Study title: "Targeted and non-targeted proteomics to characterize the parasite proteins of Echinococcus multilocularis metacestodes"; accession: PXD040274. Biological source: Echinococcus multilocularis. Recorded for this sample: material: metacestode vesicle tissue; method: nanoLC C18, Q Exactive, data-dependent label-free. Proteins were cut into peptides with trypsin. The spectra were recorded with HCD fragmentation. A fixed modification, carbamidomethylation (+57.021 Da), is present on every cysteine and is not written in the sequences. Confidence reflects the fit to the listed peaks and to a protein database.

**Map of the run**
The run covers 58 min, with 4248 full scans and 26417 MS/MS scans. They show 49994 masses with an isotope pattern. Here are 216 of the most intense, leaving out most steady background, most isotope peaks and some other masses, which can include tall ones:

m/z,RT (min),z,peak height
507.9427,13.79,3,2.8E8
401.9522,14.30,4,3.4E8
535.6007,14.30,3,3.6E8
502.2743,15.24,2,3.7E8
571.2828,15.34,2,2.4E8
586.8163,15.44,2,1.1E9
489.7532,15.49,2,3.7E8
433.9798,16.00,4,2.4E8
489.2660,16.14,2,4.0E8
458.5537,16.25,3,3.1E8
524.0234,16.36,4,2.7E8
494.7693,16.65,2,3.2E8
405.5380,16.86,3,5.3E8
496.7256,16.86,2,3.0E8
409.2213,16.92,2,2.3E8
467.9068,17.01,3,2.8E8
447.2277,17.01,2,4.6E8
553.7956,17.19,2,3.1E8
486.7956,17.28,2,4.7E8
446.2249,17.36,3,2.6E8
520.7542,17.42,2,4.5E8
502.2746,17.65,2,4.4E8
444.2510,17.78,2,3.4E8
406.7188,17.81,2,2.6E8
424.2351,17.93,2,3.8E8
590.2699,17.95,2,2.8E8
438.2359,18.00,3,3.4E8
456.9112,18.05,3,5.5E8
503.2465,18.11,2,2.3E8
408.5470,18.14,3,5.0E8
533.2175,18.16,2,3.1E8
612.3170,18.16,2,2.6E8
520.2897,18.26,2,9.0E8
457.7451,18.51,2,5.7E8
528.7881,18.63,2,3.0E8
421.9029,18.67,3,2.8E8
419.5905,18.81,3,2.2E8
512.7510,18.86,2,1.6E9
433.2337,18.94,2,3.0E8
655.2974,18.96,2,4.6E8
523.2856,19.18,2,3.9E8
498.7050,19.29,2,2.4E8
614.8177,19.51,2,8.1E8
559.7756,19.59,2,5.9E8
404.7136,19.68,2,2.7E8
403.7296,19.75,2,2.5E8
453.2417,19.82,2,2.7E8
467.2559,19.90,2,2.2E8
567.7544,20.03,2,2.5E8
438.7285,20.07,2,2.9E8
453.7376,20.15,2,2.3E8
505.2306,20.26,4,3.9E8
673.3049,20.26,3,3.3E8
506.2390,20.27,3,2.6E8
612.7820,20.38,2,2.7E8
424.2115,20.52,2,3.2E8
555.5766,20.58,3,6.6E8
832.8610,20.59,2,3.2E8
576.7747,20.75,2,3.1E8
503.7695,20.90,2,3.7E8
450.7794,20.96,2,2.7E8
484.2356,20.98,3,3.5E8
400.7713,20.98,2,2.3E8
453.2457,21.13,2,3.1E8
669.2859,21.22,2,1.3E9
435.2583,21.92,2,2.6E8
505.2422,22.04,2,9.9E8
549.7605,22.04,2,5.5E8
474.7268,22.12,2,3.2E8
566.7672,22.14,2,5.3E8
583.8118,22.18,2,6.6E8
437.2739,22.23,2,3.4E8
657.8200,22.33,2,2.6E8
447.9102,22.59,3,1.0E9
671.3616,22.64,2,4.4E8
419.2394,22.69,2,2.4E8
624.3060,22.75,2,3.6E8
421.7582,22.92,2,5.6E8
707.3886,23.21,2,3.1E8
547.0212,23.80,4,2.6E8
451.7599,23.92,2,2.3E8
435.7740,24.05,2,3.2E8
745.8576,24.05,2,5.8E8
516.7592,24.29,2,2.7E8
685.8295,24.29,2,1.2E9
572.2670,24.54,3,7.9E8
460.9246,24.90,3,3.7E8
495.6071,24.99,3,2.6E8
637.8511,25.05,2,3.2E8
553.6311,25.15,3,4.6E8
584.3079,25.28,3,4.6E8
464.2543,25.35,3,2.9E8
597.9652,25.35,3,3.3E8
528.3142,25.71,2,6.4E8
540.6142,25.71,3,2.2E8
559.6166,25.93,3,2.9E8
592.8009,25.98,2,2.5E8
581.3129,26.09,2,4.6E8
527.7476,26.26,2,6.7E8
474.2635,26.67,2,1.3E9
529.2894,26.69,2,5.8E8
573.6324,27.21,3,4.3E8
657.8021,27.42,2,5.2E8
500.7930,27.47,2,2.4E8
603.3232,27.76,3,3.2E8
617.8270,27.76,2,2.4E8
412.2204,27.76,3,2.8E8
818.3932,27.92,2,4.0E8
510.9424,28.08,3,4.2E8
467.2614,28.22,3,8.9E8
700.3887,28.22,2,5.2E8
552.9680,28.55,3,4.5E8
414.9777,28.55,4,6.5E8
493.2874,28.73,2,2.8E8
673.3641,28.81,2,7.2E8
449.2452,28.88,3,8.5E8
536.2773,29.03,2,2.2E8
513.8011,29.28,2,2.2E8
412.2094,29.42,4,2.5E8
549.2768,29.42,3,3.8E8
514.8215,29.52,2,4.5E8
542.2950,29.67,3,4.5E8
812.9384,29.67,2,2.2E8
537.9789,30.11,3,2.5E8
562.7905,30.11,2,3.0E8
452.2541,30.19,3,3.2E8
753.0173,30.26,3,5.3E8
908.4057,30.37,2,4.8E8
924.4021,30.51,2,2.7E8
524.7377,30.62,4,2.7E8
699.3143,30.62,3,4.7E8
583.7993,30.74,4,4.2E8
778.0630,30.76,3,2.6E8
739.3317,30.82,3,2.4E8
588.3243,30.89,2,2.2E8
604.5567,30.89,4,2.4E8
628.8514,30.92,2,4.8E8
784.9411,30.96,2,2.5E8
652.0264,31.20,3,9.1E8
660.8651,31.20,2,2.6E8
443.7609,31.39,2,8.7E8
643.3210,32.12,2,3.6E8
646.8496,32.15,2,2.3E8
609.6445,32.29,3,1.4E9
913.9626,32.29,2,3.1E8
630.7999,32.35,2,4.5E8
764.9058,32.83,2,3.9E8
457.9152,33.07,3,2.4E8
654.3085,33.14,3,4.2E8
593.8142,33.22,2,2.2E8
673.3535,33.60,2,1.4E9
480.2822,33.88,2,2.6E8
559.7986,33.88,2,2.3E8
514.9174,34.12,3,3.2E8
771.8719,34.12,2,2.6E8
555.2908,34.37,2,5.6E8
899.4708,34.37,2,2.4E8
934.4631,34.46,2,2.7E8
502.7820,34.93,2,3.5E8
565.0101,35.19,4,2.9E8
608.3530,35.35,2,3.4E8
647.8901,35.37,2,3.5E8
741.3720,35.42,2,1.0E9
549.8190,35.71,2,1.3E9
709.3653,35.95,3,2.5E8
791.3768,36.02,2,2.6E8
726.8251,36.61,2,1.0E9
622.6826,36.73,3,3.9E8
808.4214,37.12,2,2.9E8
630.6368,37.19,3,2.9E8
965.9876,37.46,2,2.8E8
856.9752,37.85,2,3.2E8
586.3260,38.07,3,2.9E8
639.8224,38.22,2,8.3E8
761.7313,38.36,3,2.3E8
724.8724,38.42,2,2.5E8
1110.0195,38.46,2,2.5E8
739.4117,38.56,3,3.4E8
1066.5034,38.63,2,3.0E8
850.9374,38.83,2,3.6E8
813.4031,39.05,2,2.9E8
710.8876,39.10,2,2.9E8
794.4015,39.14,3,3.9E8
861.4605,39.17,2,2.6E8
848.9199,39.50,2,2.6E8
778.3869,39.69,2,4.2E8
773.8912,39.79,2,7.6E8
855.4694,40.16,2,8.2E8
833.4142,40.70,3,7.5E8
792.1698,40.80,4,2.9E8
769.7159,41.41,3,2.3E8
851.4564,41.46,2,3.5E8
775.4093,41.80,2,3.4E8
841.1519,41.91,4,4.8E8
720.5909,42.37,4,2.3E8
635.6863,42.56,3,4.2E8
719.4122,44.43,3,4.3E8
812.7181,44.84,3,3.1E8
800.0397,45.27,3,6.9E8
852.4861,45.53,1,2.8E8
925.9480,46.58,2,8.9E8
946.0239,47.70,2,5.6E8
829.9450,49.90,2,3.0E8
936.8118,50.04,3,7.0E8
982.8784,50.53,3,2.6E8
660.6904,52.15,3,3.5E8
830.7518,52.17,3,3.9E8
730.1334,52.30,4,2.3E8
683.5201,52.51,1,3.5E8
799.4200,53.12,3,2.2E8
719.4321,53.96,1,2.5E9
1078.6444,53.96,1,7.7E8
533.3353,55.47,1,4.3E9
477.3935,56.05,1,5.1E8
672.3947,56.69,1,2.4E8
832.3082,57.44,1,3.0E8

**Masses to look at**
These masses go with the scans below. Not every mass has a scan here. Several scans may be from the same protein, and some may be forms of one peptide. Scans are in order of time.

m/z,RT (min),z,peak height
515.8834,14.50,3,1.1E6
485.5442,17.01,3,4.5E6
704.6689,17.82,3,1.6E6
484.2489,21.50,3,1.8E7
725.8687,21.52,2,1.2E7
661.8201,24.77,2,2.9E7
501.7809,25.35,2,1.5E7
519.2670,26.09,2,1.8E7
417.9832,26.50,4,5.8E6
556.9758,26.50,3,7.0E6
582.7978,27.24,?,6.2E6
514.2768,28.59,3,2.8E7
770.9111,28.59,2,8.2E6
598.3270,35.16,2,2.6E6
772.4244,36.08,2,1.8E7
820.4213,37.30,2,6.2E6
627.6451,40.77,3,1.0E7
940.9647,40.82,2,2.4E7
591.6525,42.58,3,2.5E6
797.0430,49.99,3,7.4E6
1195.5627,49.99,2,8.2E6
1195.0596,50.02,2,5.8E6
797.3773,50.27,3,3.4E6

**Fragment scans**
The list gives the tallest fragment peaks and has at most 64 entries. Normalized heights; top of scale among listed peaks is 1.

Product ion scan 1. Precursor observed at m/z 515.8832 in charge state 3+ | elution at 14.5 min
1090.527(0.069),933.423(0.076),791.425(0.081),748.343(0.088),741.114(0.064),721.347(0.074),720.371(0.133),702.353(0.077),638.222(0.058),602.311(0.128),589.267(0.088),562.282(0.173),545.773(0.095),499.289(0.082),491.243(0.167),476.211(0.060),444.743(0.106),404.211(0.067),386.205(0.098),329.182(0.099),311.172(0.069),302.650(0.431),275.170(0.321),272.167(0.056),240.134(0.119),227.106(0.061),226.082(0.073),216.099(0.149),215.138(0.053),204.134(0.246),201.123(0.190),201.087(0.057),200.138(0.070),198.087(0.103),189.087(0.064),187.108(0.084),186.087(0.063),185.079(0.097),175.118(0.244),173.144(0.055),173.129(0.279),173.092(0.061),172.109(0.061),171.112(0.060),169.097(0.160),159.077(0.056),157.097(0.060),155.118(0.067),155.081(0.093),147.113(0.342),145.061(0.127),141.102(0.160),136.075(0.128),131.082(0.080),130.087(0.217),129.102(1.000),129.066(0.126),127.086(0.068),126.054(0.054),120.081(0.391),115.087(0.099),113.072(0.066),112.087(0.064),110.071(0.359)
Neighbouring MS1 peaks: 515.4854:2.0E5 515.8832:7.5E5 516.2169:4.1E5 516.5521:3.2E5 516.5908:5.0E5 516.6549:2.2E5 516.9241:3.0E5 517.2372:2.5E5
Fragment annotation: -
Proposed peptide: none found

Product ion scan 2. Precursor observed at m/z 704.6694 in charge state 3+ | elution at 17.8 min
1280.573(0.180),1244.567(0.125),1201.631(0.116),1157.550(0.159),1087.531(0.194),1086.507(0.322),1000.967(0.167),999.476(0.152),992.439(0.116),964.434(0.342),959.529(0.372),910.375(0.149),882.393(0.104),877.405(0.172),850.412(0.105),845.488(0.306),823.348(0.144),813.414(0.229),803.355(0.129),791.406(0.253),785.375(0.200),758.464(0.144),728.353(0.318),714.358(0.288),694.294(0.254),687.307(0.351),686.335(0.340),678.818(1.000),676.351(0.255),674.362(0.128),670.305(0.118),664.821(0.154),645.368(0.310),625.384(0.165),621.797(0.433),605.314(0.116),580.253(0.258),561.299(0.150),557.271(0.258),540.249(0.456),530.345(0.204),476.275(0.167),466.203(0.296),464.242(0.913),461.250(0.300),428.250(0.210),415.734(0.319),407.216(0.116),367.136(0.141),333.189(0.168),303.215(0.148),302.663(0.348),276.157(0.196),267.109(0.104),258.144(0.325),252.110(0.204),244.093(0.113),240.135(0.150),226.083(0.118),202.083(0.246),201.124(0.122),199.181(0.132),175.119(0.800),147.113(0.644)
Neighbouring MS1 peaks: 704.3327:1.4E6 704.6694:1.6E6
Fragment annotation: y1 175.119 | y2 303.215 | y4 530.345 | y5 645.368 | y6 758.464 | y7 845.488 | y8 959.529 | y10 1201.631 | b2 252.110 | b3 367.136 | b4 466.203 | b5 580.253 | b6 694.294 | b7 823.348 | b8 910.375
Proposed peptide: HNDVNNESNQNSLDNLKR selected as M+1 [firm]
From: Protein tyrosine phosphatase active site (EmuJ_001082600, A0A068YLM4)

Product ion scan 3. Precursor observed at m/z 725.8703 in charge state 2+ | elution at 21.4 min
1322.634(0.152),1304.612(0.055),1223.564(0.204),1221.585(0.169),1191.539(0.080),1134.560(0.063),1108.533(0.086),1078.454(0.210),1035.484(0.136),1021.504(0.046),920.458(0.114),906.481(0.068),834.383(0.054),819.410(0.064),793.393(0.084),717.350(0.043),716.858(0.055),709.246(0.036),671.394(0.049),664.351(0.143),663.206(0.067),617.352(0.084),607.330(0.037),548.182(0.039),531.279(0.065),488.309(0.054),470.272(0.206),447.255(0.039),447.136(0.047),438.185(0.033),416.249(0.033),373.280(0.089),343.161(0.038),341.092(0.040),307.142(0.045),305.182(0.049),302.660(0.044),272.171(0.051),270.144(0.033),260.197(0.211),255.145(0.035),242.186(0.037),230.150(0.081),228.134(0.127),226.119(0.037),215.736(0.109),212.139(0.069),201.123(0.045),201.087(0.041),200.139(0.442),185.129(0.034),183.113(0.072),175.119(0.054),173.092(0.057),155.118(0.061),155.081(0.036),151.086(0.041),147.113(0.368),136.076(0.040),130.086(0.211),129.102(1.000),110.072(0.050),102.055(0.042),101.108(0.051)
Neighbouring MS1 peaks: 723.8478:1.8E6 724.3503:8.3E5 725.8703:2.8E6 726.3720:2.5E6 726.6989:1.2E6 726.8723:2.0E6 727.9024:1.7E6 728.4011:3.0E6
Fragment annotation: y1 147.113 | y2 260.197 | y3 373.280 | y4 488.309 | y5 617.352 | y7 819.410 | y8 920.458 | y9 1035.484 | y10 1134.560 | y11 1221.585 | y12 1322.634 | b2 230.150 | b4 416.249 | b5 531.279 | b8 834.383 | b10 1078.454 | b11 1191.539 | b12 1304.612 | y1-H2O 129.102 | y1-NH3 130.086 | y2-H2O 242.186 | b2-H2O 212.139 | a1 101.108 | p-H2O 2+ 716.858 | p-NH3 2+ 717.350 | internal SDED 447.136 | Imm-E 102.055
Proposed peptide: KTSVDTSDEDILK [firm]
From: Alpha actinin sarcomeric (EmuJ_000856100, A0A068Y8Y2)
Probably co-isolated: NIDSDLEGHPTPR, charge 2, m/z 725.85; its peaks: y1 175.119 | b2 228.134 | y2 272.171 | b3 343.161 | y4 470.272 | y5 607.330 | y6 664.351 | y7 793.393 | y8 906.481 | y9 1021.504 | y10 1108.533 | y11 1223.564

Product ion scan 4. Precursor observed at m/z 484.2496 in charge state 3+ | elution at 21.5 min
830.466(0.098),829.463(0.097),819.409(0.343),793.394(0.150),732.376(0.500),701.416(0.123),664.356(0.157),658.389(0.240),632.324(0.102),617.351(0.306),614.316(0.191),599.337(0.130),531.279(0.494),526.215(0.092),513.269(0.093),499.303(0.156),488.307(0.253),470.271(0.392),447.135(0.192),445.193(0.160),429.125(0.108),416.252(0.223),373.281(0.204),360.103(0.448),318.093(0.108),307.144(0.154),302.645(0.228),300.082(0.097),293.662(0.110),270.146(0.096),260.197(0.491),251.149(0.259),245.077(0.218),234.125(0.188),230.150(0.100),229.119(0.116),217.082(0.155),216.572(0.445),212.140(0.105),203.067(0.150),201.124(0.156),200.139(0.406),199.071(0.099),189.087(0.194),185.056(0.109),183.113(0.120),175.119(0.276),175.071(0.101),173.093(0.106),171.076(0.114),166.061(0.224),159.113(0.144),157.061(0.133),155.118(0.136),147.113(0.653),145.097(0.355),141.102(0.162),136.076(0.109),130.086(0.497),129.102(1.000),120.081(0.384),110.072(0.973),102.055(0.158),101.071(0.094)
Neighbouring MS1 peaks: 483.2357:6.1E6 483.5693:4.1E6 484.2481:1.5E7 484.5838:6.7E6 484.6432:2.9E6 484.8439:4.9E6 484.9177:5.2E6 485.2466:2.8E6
The same neutral mass as scan 3, in a different charge state and at about the same time. The peaks in common include that scan's b4, b5, y1, y2, y3, y4, y5 and y7.
Fragment annotation: y1 147.113 | y2 260.197 | y3 373.281 | y4 488.307 | y5 617.351 | y6 732.376 | y7 819.409 | b2 230.150 | b4 416.252 | b5 531.279 | b6 632.324 | y1-H2O 129.102 | y1-NH3 130.086 | y5-H2O 599.337 | b2-H2O 212.140 | b5-H2O 513.269 | b6-H2O 614.316 | internal DED 360.103 | internal SDED 447.135 | Imm-E 102.055
Proposed peptide: KTSVDTSDEDILK [firm]
From: Alpha actinin sarcomeric (EmuJ_000856100, A0A068Y8Y2)

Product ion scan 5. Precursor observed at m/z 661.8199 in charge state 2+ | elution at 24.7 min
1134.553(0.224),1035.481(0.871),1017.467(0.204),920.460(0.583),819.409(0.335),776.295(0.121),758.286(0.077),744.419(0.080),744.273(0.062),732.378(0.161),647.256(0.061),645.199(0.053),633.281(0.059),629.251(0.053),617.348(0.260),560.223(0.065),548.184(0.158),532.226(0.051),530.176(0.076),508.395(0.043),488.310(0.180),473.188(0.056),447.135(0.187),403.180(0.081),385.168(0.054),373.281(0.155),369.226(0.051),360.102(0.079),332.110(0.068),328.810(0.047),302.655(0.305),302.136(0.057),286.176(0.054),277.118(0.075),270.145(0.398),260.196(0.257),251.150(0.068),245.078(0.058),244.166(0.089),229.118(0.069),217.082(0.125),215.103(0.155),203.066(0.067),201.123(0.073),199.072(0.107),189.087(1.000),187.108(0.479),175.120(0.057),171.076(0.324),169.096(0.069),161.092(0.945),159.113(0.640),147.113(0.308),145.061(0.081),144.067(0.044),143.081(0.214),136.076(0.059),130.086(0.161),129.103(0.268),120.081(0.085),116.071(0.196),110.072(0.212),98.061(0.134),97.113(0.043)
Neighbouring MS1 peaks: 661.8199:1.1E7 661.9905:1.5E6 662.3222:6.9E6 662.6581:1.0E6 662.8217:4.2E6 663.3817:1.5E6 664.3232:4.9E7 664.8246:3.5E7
Compared with scan 3, this peptide measures about 128.10 Da lighter. Recurring here: scan 3's y2, y3, y4, y5, y7, y8, y9 and y10. Shifted by that mass: scan 3's b5 to 403.180 (b4 here).
Fragment annotation: y1 147.113 | y2 260.196 | y3 373.281 | y4 488.310 | y5 617.348 | y6 732.378 | y7 819.409 | y8 920.460 | y9 1035.481 | y10 1134.553 | b2 189.087 | b4 403.180 | y1-H2O 129.103 | y1-NH3 130.086 | y9-H2O 1017.467 | b2-H2O 171.076 | b3-H2O 270.145 | b4-H2O 385.168 | a2 161.092 | internal SV-CO 159.113 | internal SV-H2O 169.096 | internal SV 187.108 | internal DT-H2O 199.072 | internal DI-CO 201.123 | internal SD 203.066 | internal VD 215.103 | internal DT 217.082 | internal DI 229.118 | internal DE 245.078 | internal SVD 302.136 | internal SDE 332.110 | internal DED 360.102 | internal SDED 447.135 | internal DEDI 473.188
Proposed peptide: TSVDTSDEDILK [firm]
From: Alpha actinin sarcomeric (EmuJ_000856100, A0A068Y8Y2)

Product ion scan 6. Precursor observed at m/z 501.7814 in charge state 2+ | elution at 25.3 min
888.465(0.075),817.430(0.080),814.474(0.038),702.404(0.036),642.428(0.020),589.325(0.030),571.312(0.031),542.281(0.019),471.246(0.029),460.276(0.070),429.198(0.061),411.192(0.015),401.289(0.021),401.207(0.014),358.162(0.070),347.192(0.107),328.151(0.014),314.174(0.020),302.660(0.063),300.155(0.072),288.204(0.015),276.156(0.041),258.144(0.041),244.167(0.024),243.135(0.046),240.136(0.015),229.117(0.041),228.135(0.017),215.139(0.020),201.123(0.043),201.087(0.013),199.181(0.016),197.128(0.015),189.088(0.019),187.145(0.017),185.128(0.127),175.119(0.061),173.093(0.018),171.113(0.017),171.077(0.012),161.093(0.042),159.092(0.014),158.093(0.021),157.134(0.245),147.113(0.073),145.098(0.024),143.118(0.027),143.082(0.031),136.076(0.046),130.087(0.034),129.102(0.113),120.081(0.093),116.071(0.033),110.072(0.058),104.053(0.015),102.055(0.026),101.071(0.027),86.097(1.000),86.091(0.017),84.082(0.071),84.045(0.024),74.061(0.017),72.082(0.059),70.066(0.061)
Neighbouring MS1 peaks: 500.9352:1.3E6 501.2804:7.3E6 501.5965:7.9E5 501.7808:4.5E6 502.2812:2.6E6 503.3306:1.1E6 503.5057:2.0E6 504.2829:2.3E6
Fragment annotation: y1 147.113 | y2 276.156 | y3 347.192 | y4 460.276 | y5 589.325 | y6 702.404 | y7 817.430 | y8 888.465 | b2 185.128 | b3 300.155 | b5 542.281 | y1-H2O 129.102 | y1-NH3 130.087 | y2-H2O 258.144 | y5-H2O 571.312 | a2 157.134 | internal AE-CO 173.093 | internal AE 201.087 | internal DL-CO 201.123 | internal LE-CO 215.139 | internal DL 229.117 | internal LE 243.135 | internal DLE 358.162 | internal ADLE 429.198 | internal DLEI 471.246 | Imm-E-H2O 84.045 | Imm-K-NH3 84.082 | Imm-L/I 86.097 | Imm-E 102.055
Proposed peptide: IADLEIAEK selected as M+1 [good]

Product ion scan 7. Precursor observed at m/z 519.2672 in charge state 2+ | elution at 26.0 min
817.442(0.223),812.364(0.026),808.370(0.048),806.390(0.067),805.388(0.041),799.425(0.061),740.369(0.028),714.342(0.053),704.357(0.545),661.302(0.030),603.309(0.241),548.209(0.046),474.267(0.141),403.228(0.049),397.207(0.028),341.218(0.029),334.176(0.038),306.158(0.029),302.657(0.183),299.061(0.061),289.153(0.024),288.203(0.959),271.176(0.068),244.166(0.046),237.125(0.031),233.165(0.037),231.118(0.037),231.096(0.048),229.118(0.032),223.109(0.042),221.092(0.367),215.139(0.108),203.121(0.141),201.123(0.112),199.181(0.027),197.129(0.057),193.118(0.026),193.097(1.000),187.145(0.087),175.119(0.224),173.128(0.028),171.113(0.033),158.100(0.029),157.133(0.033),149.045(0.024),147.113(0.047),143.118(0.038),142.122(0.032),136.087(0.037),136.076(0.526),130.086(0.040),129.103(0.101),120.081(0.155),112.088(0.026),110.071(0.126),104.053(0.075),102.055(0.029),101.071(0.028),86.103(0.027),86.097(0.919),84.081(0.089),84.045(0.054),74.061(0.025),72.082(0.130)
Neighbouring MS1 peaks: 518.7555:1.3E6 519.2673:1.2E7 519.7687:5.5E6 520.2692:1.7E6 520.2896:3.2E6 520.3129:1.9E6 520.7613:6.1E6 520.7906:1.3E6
Fragment annotation: y1 175.119 | y2 288.203 | y3 403.228 | y4 474.267 | y5 603.309 | y6 704.357 | y7 817.442 | b2 221.092 | b3 334.176 | y2-NH3 271.176 | y7-H2O 799.425 | a2 193.097 | internal LT-CO 187.145 | internal LT-H2O 197.129 | internal DL-CO 201.123 | internal LT 215.139 | internal DL 229.118 | internal TE 231.096 | Imm-T 74.061 | Imm-E-H2O 84.045 | Imm-L/I 86.097 | Imm-E 102.055 | Imm-R-NH3 112.088 | Imm-Y 136.076
Proposed peptide: GYLTEADLR [firm]
From: Alpha actinin sarcomeric (EmuJ_000856100, A0A068Y8Y2)

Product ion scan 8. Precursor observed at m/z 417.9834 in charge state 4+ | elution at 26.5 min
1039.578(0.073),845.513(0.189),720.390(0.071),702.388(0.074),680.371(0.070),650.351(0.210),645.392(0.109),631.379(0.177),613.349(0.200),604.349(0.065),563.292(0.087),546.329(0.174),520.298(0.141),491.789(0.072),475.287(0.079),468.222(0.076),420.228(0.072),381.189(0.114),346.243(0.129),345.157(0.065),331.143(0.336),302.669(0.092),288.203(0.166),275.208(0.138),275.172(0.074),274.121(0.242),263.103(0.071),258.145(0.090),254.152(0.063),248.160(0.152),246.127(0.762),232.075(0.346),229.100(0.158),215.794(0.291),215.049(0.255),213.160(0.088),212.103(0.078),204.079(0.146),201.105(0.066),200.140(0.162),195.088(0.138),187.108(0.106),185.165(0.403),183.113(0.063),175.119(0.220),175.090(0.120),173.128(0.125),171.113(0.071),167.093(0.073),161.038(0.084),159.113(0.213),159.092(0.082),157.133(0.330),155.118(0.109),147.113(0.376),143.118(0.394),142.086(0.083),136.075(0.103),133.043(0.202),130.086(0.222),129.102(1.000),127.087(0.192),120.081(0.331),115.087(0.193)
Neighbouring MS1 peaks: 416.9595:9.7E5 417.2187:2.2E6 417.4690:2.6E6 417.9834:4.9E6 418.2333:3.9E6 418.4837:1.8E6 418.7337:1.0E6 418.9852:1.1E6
Fragment annotation: y1 147.113 | y2 275.208 | y3 346.243 | y4 475.287 | y5 546.329 | y6 645.392 | y8 845.513 | y9 2+ 491.789 | y10 1039.578 | y10 2+ 520.298 | y12 2+ 613.349 | b2 232.075 | b3 345.157 | y1-H2O 129.102 | y1-NH3 130.086 | y12-H2O 2+ 604.349 | a2 204.079 | internal SVGH 381.189 | Imm-C(cam) 133.043
Proposed peptide: ACLVSVGHSIVAEAKK [firm]
From: Alpha actinin sarcomeric (EmuJ_000856100, A0A068Y8Y2)

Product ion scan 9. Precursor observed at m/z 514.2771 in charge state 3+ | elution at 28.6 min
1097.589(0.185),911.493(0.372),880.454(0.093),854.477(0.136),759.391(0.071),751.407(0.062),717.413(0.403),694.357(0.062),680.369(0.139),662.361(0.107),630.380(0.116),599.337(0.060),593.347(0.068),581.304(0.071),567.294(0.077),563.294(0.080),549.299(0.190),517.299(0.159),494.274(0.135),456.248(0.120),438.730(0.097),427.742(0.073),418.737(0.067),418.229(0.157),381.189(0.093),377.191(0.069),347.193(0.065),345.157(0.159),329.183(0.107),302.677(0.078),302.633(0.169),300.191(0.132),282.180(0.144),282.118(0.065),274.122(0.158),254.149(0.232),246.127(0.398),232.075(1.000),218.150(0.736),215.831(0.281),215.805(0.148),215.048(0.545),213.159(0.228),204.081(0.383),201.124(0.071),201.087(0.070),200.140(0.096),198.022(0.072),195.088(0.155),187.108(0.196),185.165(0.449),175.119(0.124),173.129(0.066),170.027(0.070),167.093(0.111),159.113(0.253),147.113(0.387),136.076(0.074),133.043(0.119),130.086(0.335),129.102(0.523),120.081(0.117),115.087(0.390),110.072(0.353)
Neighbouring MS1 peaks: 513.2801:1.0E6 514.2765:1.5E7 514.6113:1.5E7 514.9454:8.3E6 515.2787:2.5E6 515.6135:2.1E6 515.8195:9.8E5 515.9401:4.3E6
Against scan 8, the neutral mass is about 128.10 Da lighter. The peaks in common include scan 8's b2, b3 and y1. Shifted by that mass: scan 8's y3 to 218.150 (y2 here), y4 to 347.193 (y3 here), y5 to 418.229 (y4 here), y6 to 517.299 (y5 here), y8 to 717.413 (y7 here).
Fragment annotation: y1 147.113 | y2 218.150 | y3 347.193 | y4 418.229 | y5 517.299 | y6 630.380 | y7 717.413 | y8 854.477 | y8 2+ 427.742 | y9 911.493 | y9 2+ 456.248 | y11 1097.589 | y11 2+ 549.299 | b2 232.075 | b3 345.157 | y1-H2O 129.102 | y1-NH3 130.086 | y2-H2O 200.140 | y2-NH3 201.124 | y3-H2O 329.183 | y8-H2O 2+ 418.737 | a2 204.081 | internal VS-CO 159.113 | internal GH-CO 167.093 | internal LV-CO 185.165 | internal VS 187.108 | internal GH 195.088 | internal AE 201.087 | internal LV 213.159 | internal CL-CO 246.127 | internal CL 274.122 | internal GHS 282.118 | internal LVS-H2O 282.180 | internal LVS 300.191 | internal SVGH 381.189 | Imm-H 110.072 | Imm-C(cam) 133.043
Proposed peptide: ACLVSVGHSIVAEAK [firm]
From: Alpha actinin sarcomeric (EmuJ_000856100, A0A068Y8Y2)

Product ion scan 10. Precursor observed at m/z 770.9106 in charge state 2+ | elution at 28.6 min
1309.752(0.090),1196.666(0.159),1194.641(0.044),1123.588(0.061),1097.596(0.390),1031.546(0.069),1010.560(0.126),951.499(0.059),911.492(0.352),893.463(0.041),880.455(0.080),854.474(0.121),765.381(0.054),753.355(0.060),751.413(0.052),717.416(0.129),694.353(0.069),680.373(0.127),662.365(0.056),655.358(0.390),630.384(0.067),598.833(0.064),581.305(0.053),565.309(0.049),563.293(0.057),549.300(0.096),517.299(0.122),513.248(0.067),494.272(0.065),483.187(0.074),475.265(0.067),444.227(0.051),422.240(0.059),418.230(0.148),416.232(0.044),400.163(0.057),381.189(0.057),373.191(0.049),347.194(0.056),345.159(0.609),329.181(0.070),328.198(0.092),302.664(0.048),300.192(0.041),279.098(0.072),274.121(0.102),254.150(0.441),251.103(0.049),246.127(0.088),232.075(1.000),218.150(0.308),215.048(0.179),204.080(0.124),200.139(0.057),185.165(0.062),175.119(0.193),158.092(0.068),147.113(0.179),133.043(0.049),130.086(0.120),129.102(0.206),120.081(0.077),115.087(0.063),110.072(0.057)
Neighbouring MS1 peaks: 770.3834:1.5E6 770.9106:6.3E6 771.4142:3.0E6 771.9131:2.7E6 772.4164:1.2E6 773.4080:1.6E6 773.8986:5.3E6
The same neutral mass as scan 9, in a different charge state and at about the same time. The peaks in common include that scan's y4, y5, y6, y7, y8, y9, y11 and y11 2+.
Fragment annotation: y1 147.113 | y2 218.150 | y3 347.194 | y4 418.230 | y5 517.299 | y6 630.384 | y7 717.416 | y8 854.474 | y9 911.492 | y10 1010.560 | y11 1097.596 | y11 2+ 549.300 | y12 1196.666 | y12 2+ 598.833 | y13 1309.752 | b2 232.075 | b3 345.159 | b4 444.227 | b11 1123.588 | b12 1194.641 | y1-H2O 129.102 | y1-NH3 130.086 | y2-H2O 200.139 | y3-H2O 329.181 | b5-H2O 513.248 | a2 204.080 | a4 416.232 | internal CL-CO 246.127 | internal CL 274.121 | internal LVS 300.192 | internal CLV 373.191 | internal SVGH 381.189 | Imm-H 110.072 | Imm-C(cam) 133.043
Proposed peptide: ACLVSVGHSIVAEAK [firm]
From: Alpha actinin sarcomeric (EmuJ_000856100, A0A068Y8Y2)

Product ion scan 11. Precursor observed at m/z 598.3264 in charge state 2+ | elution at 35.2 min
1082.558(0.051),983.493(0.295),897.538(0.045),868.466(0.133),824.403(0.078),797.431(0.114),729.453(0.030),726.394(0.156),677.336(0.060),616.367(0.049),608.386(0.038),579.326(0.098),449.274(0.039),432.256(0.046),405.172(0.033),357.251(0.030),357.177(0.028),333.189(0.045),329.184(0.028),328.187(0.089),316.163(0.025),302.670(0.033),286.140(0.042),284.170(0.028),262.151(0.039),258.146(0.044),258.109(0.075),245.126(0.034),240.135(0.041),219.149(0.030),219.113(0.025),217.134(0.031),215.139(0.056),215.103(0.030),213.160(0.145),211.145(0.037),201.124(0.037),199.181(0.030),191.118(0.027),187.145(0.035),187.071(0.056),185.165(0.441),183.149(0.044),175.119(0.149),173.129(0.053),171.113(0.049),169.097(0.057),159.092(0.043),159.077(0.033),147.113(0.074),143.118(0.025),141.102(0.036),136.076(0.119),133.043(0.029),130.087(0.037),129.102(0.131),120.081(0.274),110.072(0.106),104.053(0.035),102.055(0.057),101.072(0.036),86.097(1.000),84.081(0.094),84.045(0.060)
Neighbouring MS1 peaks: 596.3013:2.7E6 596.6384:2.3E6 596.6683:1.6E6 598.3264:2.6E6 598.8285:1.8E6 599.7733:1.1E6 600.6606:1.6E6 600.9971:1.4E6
Fragment annotation: y1 175.119 | y2 262.151 | y3 333.189 | y4 432.256 | y5 579.326 | y6 726.394 | y7 797.431 | y8 868.466 | y9 983.493 | y10 1082.558 | b2 213.160 | b3 328.187 | y2-NH3 245.126 | y3-NH3 316.163 | a2 185.165 | internal VA-CO 143.118 | internal AS 159.077 | internal VA 171.113 | internal DA 187.071 | internal AF-CO 191.118 | internal VD 215.103 | internal AF 219.113 | internal VAS-H2O 240.135 | internal DAA 258.109 | internal VAS 258.146 | internal VDA 286.140 | internal VDAA 357.177 | Imm-L/I 86.097 | Imm-F 120.081
Proposed peptide: IVDAAFFVASR [firm]
From: Protein tyrosine phosphatase active site (EmuJ_001082600, A0A068YLM4)

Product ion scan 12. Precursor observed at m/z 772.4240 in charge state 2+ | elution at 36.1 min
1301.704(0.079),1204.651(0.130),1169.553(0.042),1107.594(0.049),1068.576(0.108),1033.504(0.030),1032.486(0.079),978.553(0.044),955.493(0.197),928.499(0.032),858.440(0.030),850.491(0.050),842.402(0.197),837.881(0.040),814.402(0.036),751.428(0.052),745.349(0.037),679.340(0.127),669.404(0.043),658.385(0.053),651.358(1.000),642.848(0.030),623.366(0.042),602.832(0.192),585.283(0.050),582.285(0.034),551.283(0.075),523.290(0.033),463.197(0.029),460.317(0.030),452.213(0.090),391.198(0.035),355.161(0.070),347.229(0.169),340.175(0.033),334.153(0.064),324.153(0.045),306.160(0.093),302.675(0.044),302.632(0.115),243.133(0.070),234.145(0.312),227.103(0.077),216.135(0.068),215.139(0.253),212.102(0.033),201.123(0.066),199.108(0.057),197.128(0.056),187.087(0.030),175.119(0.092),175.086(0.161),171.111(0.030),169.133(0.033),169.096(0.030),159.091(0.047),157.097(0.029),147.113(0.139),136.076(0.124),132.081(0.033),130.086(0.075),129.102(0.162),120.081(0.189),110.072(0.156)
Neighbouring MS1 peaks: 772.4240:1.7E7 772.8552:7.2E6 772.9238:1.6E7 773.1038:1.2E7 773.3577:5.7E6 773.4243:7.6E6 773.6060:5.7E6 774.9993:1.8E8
Fragment annotation: y1 147.113 | y2 234.145 | y3 347.229 | y4 460.317 | y5 623.366 | y6 751.428 | y7 850.491 | y8 978.553 | y9 1107.594 | y10 1204.651 | y10 2+ 602.832 | y11 1301.704 | y11 2+ 651.358 | b2 243.133 | y1-H2O 129.102 | y1-NH3 130.086 | y2-H2O 216.135 | y11-NH3 2+ 642.848 | a2 215.139 | internal PE-CO 199.108 | internal LS 201.123 | internal PE 227.103 | internal PPE 324.153 | internal PEQ 355.161 | internal VQY 391.198 | internal PPEQ 452.213 | internal PPEQV 551.283 | internal PEQVQ 582.285 | internal PPEQVQ 679.340 | internal PEQVQY 745.349 | Imm-Y 136.076
Proposed peptide: ELPPEQVQYILSK [firm]
From: Alpha actinin sarcomeric (EmuJ_000856100, A0A068Y8Y2)

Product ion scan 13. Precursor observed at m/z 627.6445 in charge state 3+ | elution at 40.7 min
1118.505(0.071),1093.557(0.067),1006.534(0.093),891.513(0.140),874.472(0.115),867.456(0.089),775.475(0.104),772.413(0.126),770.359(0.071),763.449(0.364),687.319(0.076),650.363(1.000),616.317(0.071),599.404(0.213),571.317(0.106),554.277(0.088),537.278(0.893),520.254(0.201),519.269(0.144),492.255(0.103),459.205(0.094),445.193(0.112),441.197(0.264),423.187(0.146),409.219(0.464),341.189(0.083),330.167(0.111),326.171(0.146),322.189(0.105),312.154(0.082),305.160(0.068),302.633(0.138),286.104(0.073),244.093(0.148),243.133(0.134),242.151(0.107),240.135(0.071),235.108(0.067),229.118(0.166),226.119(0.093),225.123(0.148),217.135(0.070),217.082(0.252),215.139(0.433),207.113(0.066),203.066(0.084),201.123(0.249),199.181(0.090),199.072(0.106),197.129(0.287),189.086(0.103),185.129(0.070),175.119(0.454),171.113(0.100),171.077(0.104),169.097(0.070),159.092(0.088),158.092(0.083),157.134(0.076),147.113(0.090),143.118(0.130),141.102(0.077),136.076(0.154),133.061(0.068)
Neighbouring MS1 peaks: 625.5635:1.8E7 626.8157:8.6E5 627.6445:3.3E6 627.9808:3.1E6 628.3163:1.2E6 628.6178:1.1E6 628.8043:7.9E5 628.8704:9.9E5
Fragment annotation: y1 175.119 | y2 322.189 | y3 409.219 | y4 537.278 | y5 650.363 | y6 763.449 | y7 891.513 | y8 1006.534 | y9 1093.557 | b2 243.133 | b4 459.205 | b6 687.319 | y1-NH3 158.092 | y2-NH3 305.160 | y4-H2O 519.269 | y4-NH3 520.254 | y7-NH3 874.472 | b2-H2O 225.123 | b3-H2O 326.171 | b4-H2O 441.197 | b5-H2O 554.277 | b7-H2O 770.359 | a2 215.139 | internal TS-H2O 171.077 | internal TS 189.086 | internal TD-H2O 199.072 | internal DL-CO 201.123 | internal SD 203.066 | internal SF-CO 207.113 | internal TD 217.082 | internal DL 229.118 | internal SF 235.108 | internal QL 242.151 | internal DQ 244.093 | internal LTD-H2O 312.154 | internal LTD 330.167 | internal TDLD 445.193
Proposed peptide: ELTDLDTSDQLLQSFR [firm]
From: Alpha actinin sarcomeric (EmuJ_000856100, A0A068Y8Y2)

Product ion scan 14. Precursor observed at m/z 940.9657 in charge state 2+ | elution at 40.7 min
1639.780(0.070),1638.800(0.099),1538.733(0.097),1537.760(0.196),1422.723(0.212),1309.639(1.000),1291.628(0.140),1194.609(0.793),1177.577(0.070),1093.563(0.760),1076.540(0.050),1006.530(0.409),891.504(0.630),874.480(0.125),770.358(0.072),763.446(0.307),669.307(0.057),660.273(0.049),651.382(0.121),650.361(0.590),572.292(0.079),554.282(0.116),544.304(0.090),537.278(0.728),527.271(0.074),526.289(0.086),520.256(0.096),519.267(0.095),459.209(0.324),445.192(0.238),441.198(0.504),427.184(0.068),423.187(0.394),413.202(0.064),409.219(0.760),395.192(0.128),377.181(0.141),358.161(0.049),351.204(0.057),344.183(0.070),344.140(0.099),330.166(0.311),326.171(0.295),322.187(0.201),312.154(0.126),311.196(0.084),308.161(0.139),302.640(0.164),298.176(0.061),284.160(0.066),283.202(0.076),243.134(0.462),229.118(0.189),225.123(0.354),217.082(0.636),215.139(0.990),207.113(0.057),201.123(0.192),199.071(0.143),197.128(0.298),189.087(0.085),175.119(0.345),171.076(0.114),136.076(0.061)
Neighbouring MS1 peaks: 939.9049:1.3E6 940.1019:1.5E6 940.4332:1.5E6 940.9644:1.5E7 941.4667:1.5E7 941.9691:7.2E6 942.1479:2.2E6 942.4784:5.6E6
The same neutral mass as scan 13, in a different charge state and at about the same time. The peaks in common include scan 13's y2, y3, y4, y5, y6, y7, y8 and y9.
Fragment annotation: y1 175.119 | y2 322.187 | y3 409.219 | y4 537.278 | y5 650.361 | y6 763.446 | y7 891.504 | y8 1006.530 | y9 1093.563 | y10 1194.609 | y11 1309.639 | y12 1422.723 | y13 1537.760 | y14 1638.800 | b2 243.134 | b3 344.183 | b4 459.209 | b5 572.292 | y4-H2O 519.267 | y4-NH3 520.256 | y7-NH3 874.480 | y9-NH3 1076.540 | y10-NH3 1177.577 | y11-H2O 1291.628 | b2-H2O 225.123 | b3-H2O 326.171 | b4-H2O 441.198 | b5-H2O 554.282 | b6-H2O 669.307 | b7-H2O 770.358 | a2 215.139 | internal TS-H2O 171.076 | internal TS 189.087 | internal TD-H2O 199.071 | internal DL-CO 201.123 | internal TD 217.082 | internal DL 229.118 | internal LTD-H2O 312.154 | internal LTD 330.166 | internal TDLD 445.192
Proposed peptide: ELTDLDTSDQLLQSFR [firm]
From: Alpha actinin sarcomeric (EmuJ_000856100, A0A068Y8Y2)

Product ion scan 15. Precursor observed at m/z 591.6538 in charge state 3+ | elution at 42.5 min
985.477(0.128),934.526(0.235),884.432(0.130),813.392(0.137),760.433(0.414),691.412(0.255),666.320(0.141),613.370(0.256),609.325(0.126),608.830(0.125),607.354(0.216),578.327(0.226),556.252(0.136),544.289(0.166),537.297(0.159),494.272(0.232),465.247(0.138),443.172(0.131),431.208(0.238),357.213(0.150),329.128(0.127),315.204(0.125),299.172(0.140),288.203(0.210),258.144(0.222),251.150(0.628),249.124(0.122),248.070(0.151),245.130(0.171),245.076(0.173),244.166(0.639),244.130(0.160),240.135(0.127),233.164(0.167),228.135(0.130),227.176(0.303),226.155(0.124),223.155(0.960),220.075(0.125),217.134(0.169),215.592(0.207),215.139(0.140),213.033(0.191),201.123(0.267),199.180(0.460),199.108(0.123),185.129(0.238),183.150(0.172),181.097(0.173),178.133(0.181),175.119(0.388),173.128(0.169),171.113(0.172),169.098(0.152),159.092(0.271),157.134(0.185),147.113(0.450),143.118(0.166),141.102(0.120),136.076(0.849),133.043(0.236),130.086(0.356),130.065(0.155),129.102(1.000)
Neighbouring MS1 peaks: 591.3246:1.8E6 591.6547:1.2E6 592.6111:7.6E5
Fragment annotation: y1 175.119 | y5 666.320 | y6 813.392 | y7 884.432 | y8 985.477 | b2 251.150 | b4 465.247 | b5 578.327 | b6 691.412 | a2 223.155
Proposed peptide: HLVDLLPTAFEFNTR [good]; alternatively LLTEPACNIFANLAPK selected as M+1 [speculative]
The fragments do not clearly separate these candidates.
From: Protein tyrosine phosphatase active site (EmuJ_001082600, A0A068YLM4)

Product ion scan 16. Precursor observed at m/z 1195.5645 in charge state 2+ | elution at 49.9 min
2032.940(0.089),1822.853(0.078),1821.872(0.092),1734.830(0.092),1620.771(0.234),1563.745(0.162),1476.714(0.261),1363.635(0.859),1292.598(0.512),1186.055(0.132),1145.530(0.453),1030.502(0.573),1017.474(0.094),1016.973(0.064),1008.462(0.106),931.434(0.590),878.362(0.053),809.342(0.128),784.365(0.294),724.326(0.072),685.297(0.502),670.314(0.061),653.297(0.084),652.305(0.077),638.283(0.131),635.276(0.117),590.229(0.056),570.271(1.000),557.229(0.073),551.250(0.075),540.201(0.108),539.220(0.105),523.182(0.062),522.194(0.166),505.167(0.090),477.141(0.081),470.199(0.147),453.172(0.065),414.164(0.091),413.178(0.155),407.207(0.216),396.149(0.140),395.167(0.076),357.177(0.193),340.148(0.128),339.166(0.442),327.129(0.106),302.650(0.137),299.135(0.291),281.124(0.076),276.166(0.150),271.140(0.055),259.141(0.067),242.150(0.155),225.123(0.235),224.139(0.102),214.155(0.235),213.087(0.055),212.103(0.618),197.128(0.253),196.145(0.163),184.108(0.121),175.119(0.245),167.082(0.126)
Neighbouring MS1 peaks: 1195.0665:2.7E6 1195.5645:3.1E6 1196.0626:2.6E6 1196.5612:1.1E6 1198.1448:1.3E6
Fragment annotation: y1 175.119 | y2 276.166 | y3 407.207 | y4 570.271 | y5 685.297 | y6 784.365 | y7 931.434 | y8 1030.502 | y9 1145.530 | y10 1292.598 | y11 1363.635 | y12 1476.714 | y13 1563.745 | y14 1620.771 | y15 1734.830 | y18 2032.940 | y18 2+ 1016.973 | b2 242.150 | b3 357.177 | y2-NH3 259.141 | b2-H2O 224.139 | b2-NH3 225.123 | b3-H2O 339.166 | b3-NH3 340.148 | b5-NH3 551.250 | b6-NH3 638.283 | b8-NH3 809.342 | a2 214.155 | p-H2O 2+ 1186.055 | internal PN-CO 184.108 | internal PN 212.103 | internal DP 213.087 | internal PNS-H2O 281.124 | internal PNS 299.135 | internal DPN 327.129 | internal PNSN 413.178 | internal DPNS 414.164 | internal PNSNG 470.199 | internal PNSNGS 557.229 | y18 2+ isotope 1017.474
Proposed peptide: QLDPNSNGSIAFDVFVDYMTR selected as M+1 [firm]
From: Alpha actinin sarcomeric (EmuJ_000856100, A0A068Y8Y2)

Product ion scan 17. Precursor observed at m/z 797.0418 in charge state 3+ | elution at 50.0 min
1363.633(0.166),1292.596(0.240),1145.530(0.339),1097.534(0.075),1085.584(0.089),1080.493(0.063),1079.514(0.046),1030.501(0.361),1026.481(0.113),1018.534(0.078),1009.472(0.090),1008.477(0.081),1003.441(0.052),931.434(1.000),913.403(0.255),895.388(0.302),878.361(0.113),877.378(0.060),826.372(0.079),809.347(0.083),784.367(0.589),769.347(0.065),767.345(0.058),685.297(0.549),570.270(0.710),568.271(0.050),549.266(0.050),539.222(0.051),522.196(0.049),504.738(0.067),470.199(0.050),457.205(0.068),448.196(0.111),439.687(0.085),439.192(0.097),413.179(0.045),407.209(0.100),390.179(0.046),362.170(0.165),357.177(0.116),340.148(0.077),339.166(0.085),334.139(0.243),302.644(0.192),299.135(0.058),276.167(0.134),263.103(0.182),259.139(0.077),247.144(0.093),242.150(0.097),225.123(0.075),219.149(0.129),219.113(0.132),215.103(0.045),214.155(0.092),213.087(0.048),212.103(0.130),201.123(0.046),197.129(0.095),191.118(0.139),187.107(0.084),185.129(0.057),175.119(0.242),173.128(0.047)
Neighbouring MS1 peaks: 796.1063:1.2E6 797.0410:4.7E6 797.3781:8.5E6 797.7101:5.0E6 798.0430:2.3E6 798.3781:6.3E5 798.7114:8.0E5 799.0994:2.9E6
Fragment annotation: y1 175.119 | y2 276.167 | y3 407.209 | y4 570.270 | y5 685.297 | y6 784.367 | y7 931.434 | y8 1030.501 | y9 1145.530 | y10 1292.596 | y11 1363.633 | b2 242.150 | b3 357.177 | b5 568.271 | b7 769.347 | b8 826.372 | b9 913.403 | b10 1026.481 | y2-NH3 259.139 | y3-NH3 390.179 | y6-NH3 767.345 | b2-NH3 225.123 | b3-H2O 339.166 | b3-NH3 340.148 | b8-NH3 809.347 | b9-H2O 895.388 | b10-H2O 1008.477 | b11-H2O 1079.514 | b11-NH3 1080.493 | a2 214.155 | internal SI-CO 173.128 | internal IA 185.129 | internal DV-CO 187.107 | internal AF-CO 191.118 | internal SI 201.123 | internal PN 212.103 | internal DP 213.087 | internal DV 215.103 | internal AF 219.113 | internal VF-CO 219.149 | internal VF 247.144 | internal FD 263.103 | internal PNS 299.135 | internal AFD 334.139 | internal FDV 362.170 | internal PNSN 413.179 | internal PNSNG 470.199 | b10-H2O isotope 1009.472
Proposed peptide: QLDPNSNGSIAFDVFVDYMTR [firm]
From: Alpha actinin sarcomeric (EmuJ_000856100, A0A068Y8Y2)

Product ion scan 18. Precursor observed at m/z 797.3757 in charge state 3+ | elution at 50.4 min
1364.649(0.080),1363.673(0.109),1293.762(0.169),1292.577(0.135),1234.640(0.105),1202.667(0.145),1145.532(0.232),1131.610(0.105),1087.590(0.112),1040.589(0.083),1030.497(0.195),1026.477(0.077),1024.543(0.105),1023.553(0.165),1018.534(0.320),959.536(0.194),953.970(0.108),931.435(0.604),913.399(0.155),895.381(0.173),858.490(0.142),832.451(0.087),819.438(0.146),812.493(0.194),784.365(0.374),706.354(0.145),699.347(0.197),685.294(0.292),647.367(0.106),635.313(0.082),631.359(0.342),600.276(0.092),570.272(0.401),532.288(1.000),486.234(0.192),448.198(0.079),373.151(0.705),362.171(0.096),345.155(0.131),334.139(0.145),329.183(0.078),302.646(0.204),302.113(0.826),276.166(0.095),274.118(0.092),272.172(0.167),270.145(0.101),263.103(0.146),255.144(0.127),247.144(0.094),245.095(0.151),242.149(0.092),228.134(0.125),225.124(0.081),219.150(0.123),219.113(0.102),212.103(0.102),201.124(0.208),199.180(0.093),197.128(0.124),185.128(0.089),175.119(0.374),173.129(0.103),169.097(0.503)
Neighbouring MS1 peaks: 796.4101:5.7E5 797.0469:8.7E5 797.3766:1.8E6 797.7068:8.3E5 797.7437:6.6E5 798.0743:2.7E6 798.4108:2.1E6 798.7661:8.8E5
Fragment annotation: y1 175.119 | y2 276.166 | y4 570.272 | y5 685.294 | y6 784.365 | y7 931.435 | y8 1030.497 | y9 1145.532 | y10 1292.577 | b2 242.149 | b9 913.399 | b10 1026.477 | b2-NH3 225.124 | b9-H2O 895.381 | a3 329.183 | internal AFD 334.139 | internal FDV 362.171
Proposed peptide: QLDPNSNGSIAFDVFVDYMTR selected as M+1 [firm]
From: Alpha actinin sarcomeric (EmuJ_000856100, A0A068Y8Y2)

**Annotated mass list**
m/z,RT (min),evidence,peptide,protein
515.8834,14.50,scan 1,not assigned,-
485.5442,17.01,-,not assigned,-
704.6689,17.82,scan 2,HNDVNNESNQNSLDNLKR selected as M+1,Protein tyrosine phosphatase active site (A0A068YLM4)
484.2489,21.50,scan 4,KTSVDTSDEDILK,Alpha actinin sarcomeric (A0A068Y8Y2)
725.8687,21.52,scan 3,KTSVDTSDEDILK,Alpha actinin sarcomeric (A0A068Y8Y2)
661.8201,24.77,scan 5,TSVDTSDEDILK,Alpha actinin sarcomeric (A0A068Y8Y2)
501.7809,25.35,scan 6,IADLEIAEK selected as M+1,-
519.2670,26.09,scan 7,GYLTEADLR,Alpha actinin sarcomeric (A0A068Y8Y2)
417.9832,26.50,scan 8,ACLVSVGHSIVAEAKK,Alpha actinin sarcomeric (A0A068Y8Y2)
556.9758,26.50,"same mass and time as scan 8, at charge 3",ACLVSVGHSIVAEAKK,Alpha actinin sarcomeric (A0A068Y8Y2)
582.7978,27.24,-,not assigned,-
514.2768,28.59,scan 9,ACLVSVGHSIVAEAK,Alpha actinin sarcomeric (A0A068Y8Y2)
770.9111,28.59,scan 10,ACLVSVGHSIVAEAK,Alpha actinin sarcomeric (A0A068Y8Y2)
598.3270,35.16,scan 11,IVDAAFFVASR,Protein tyrosine phosphatase active site (A0A068YLM4)
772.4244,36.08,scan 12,ELPPEQVQYILSK,Alpha actinin sarcomeric (A0A068Y8Y2)
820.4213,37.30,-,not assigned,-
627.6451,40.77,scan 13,ELTDLDTSDQLLQSFR,Alpha actinin sarcomeric (A0A068Y8Y2)
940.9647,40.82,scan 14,ELTDLDTSDQLLQSFR,Alpha actinin sarcomeric (A0A068Y8Y2)
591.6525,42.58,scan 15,HLVDLLPTAFEFNTR,Protein tyrosine phosphatase active site (A0A068YLM4)
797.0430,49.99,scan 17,QLDPNSNGSIAFDVFVDYMTR,Alpha actinin sarcomeric (A0A068Y8Y2)
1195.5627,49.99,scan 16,QLDPNSNGSIAFDVFVDYMTR selected as M+1,Alpha actinin sarcomeric (A0A068Y8Y2)
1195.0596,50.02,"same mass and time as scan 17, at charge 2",QLDPNSNGSIAFDVFVDYMTR,Alpha actinin sarcomeric (A0A068Y8Y2)
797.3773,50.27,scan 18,QLDPNSNGSIAFDVFVDYMTR selected as M+1,Alpha actinin sarcomeric (A0A068Y8Y2)

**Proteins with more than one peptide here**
- Scans 2, 11 and 15: 3 peptides of Protein tyrosine phosphatase active site (EmuJ_001082600, A0A068YLM4). These scans cover residues 325-335, 420-434 and 605-622 of its 712 residues.
- Scans 3, 4, 5, 7, 8, 9, 10, 12, 13, 14, 16, 17 and 18: 8 peptides of Alpha actinin sarcomeric (EmuJ_000856100, A0A068Y8Y2). These scans cover residues 782-797, 800-812, 816-852, 859-867 and 869-881 of its 958 residues.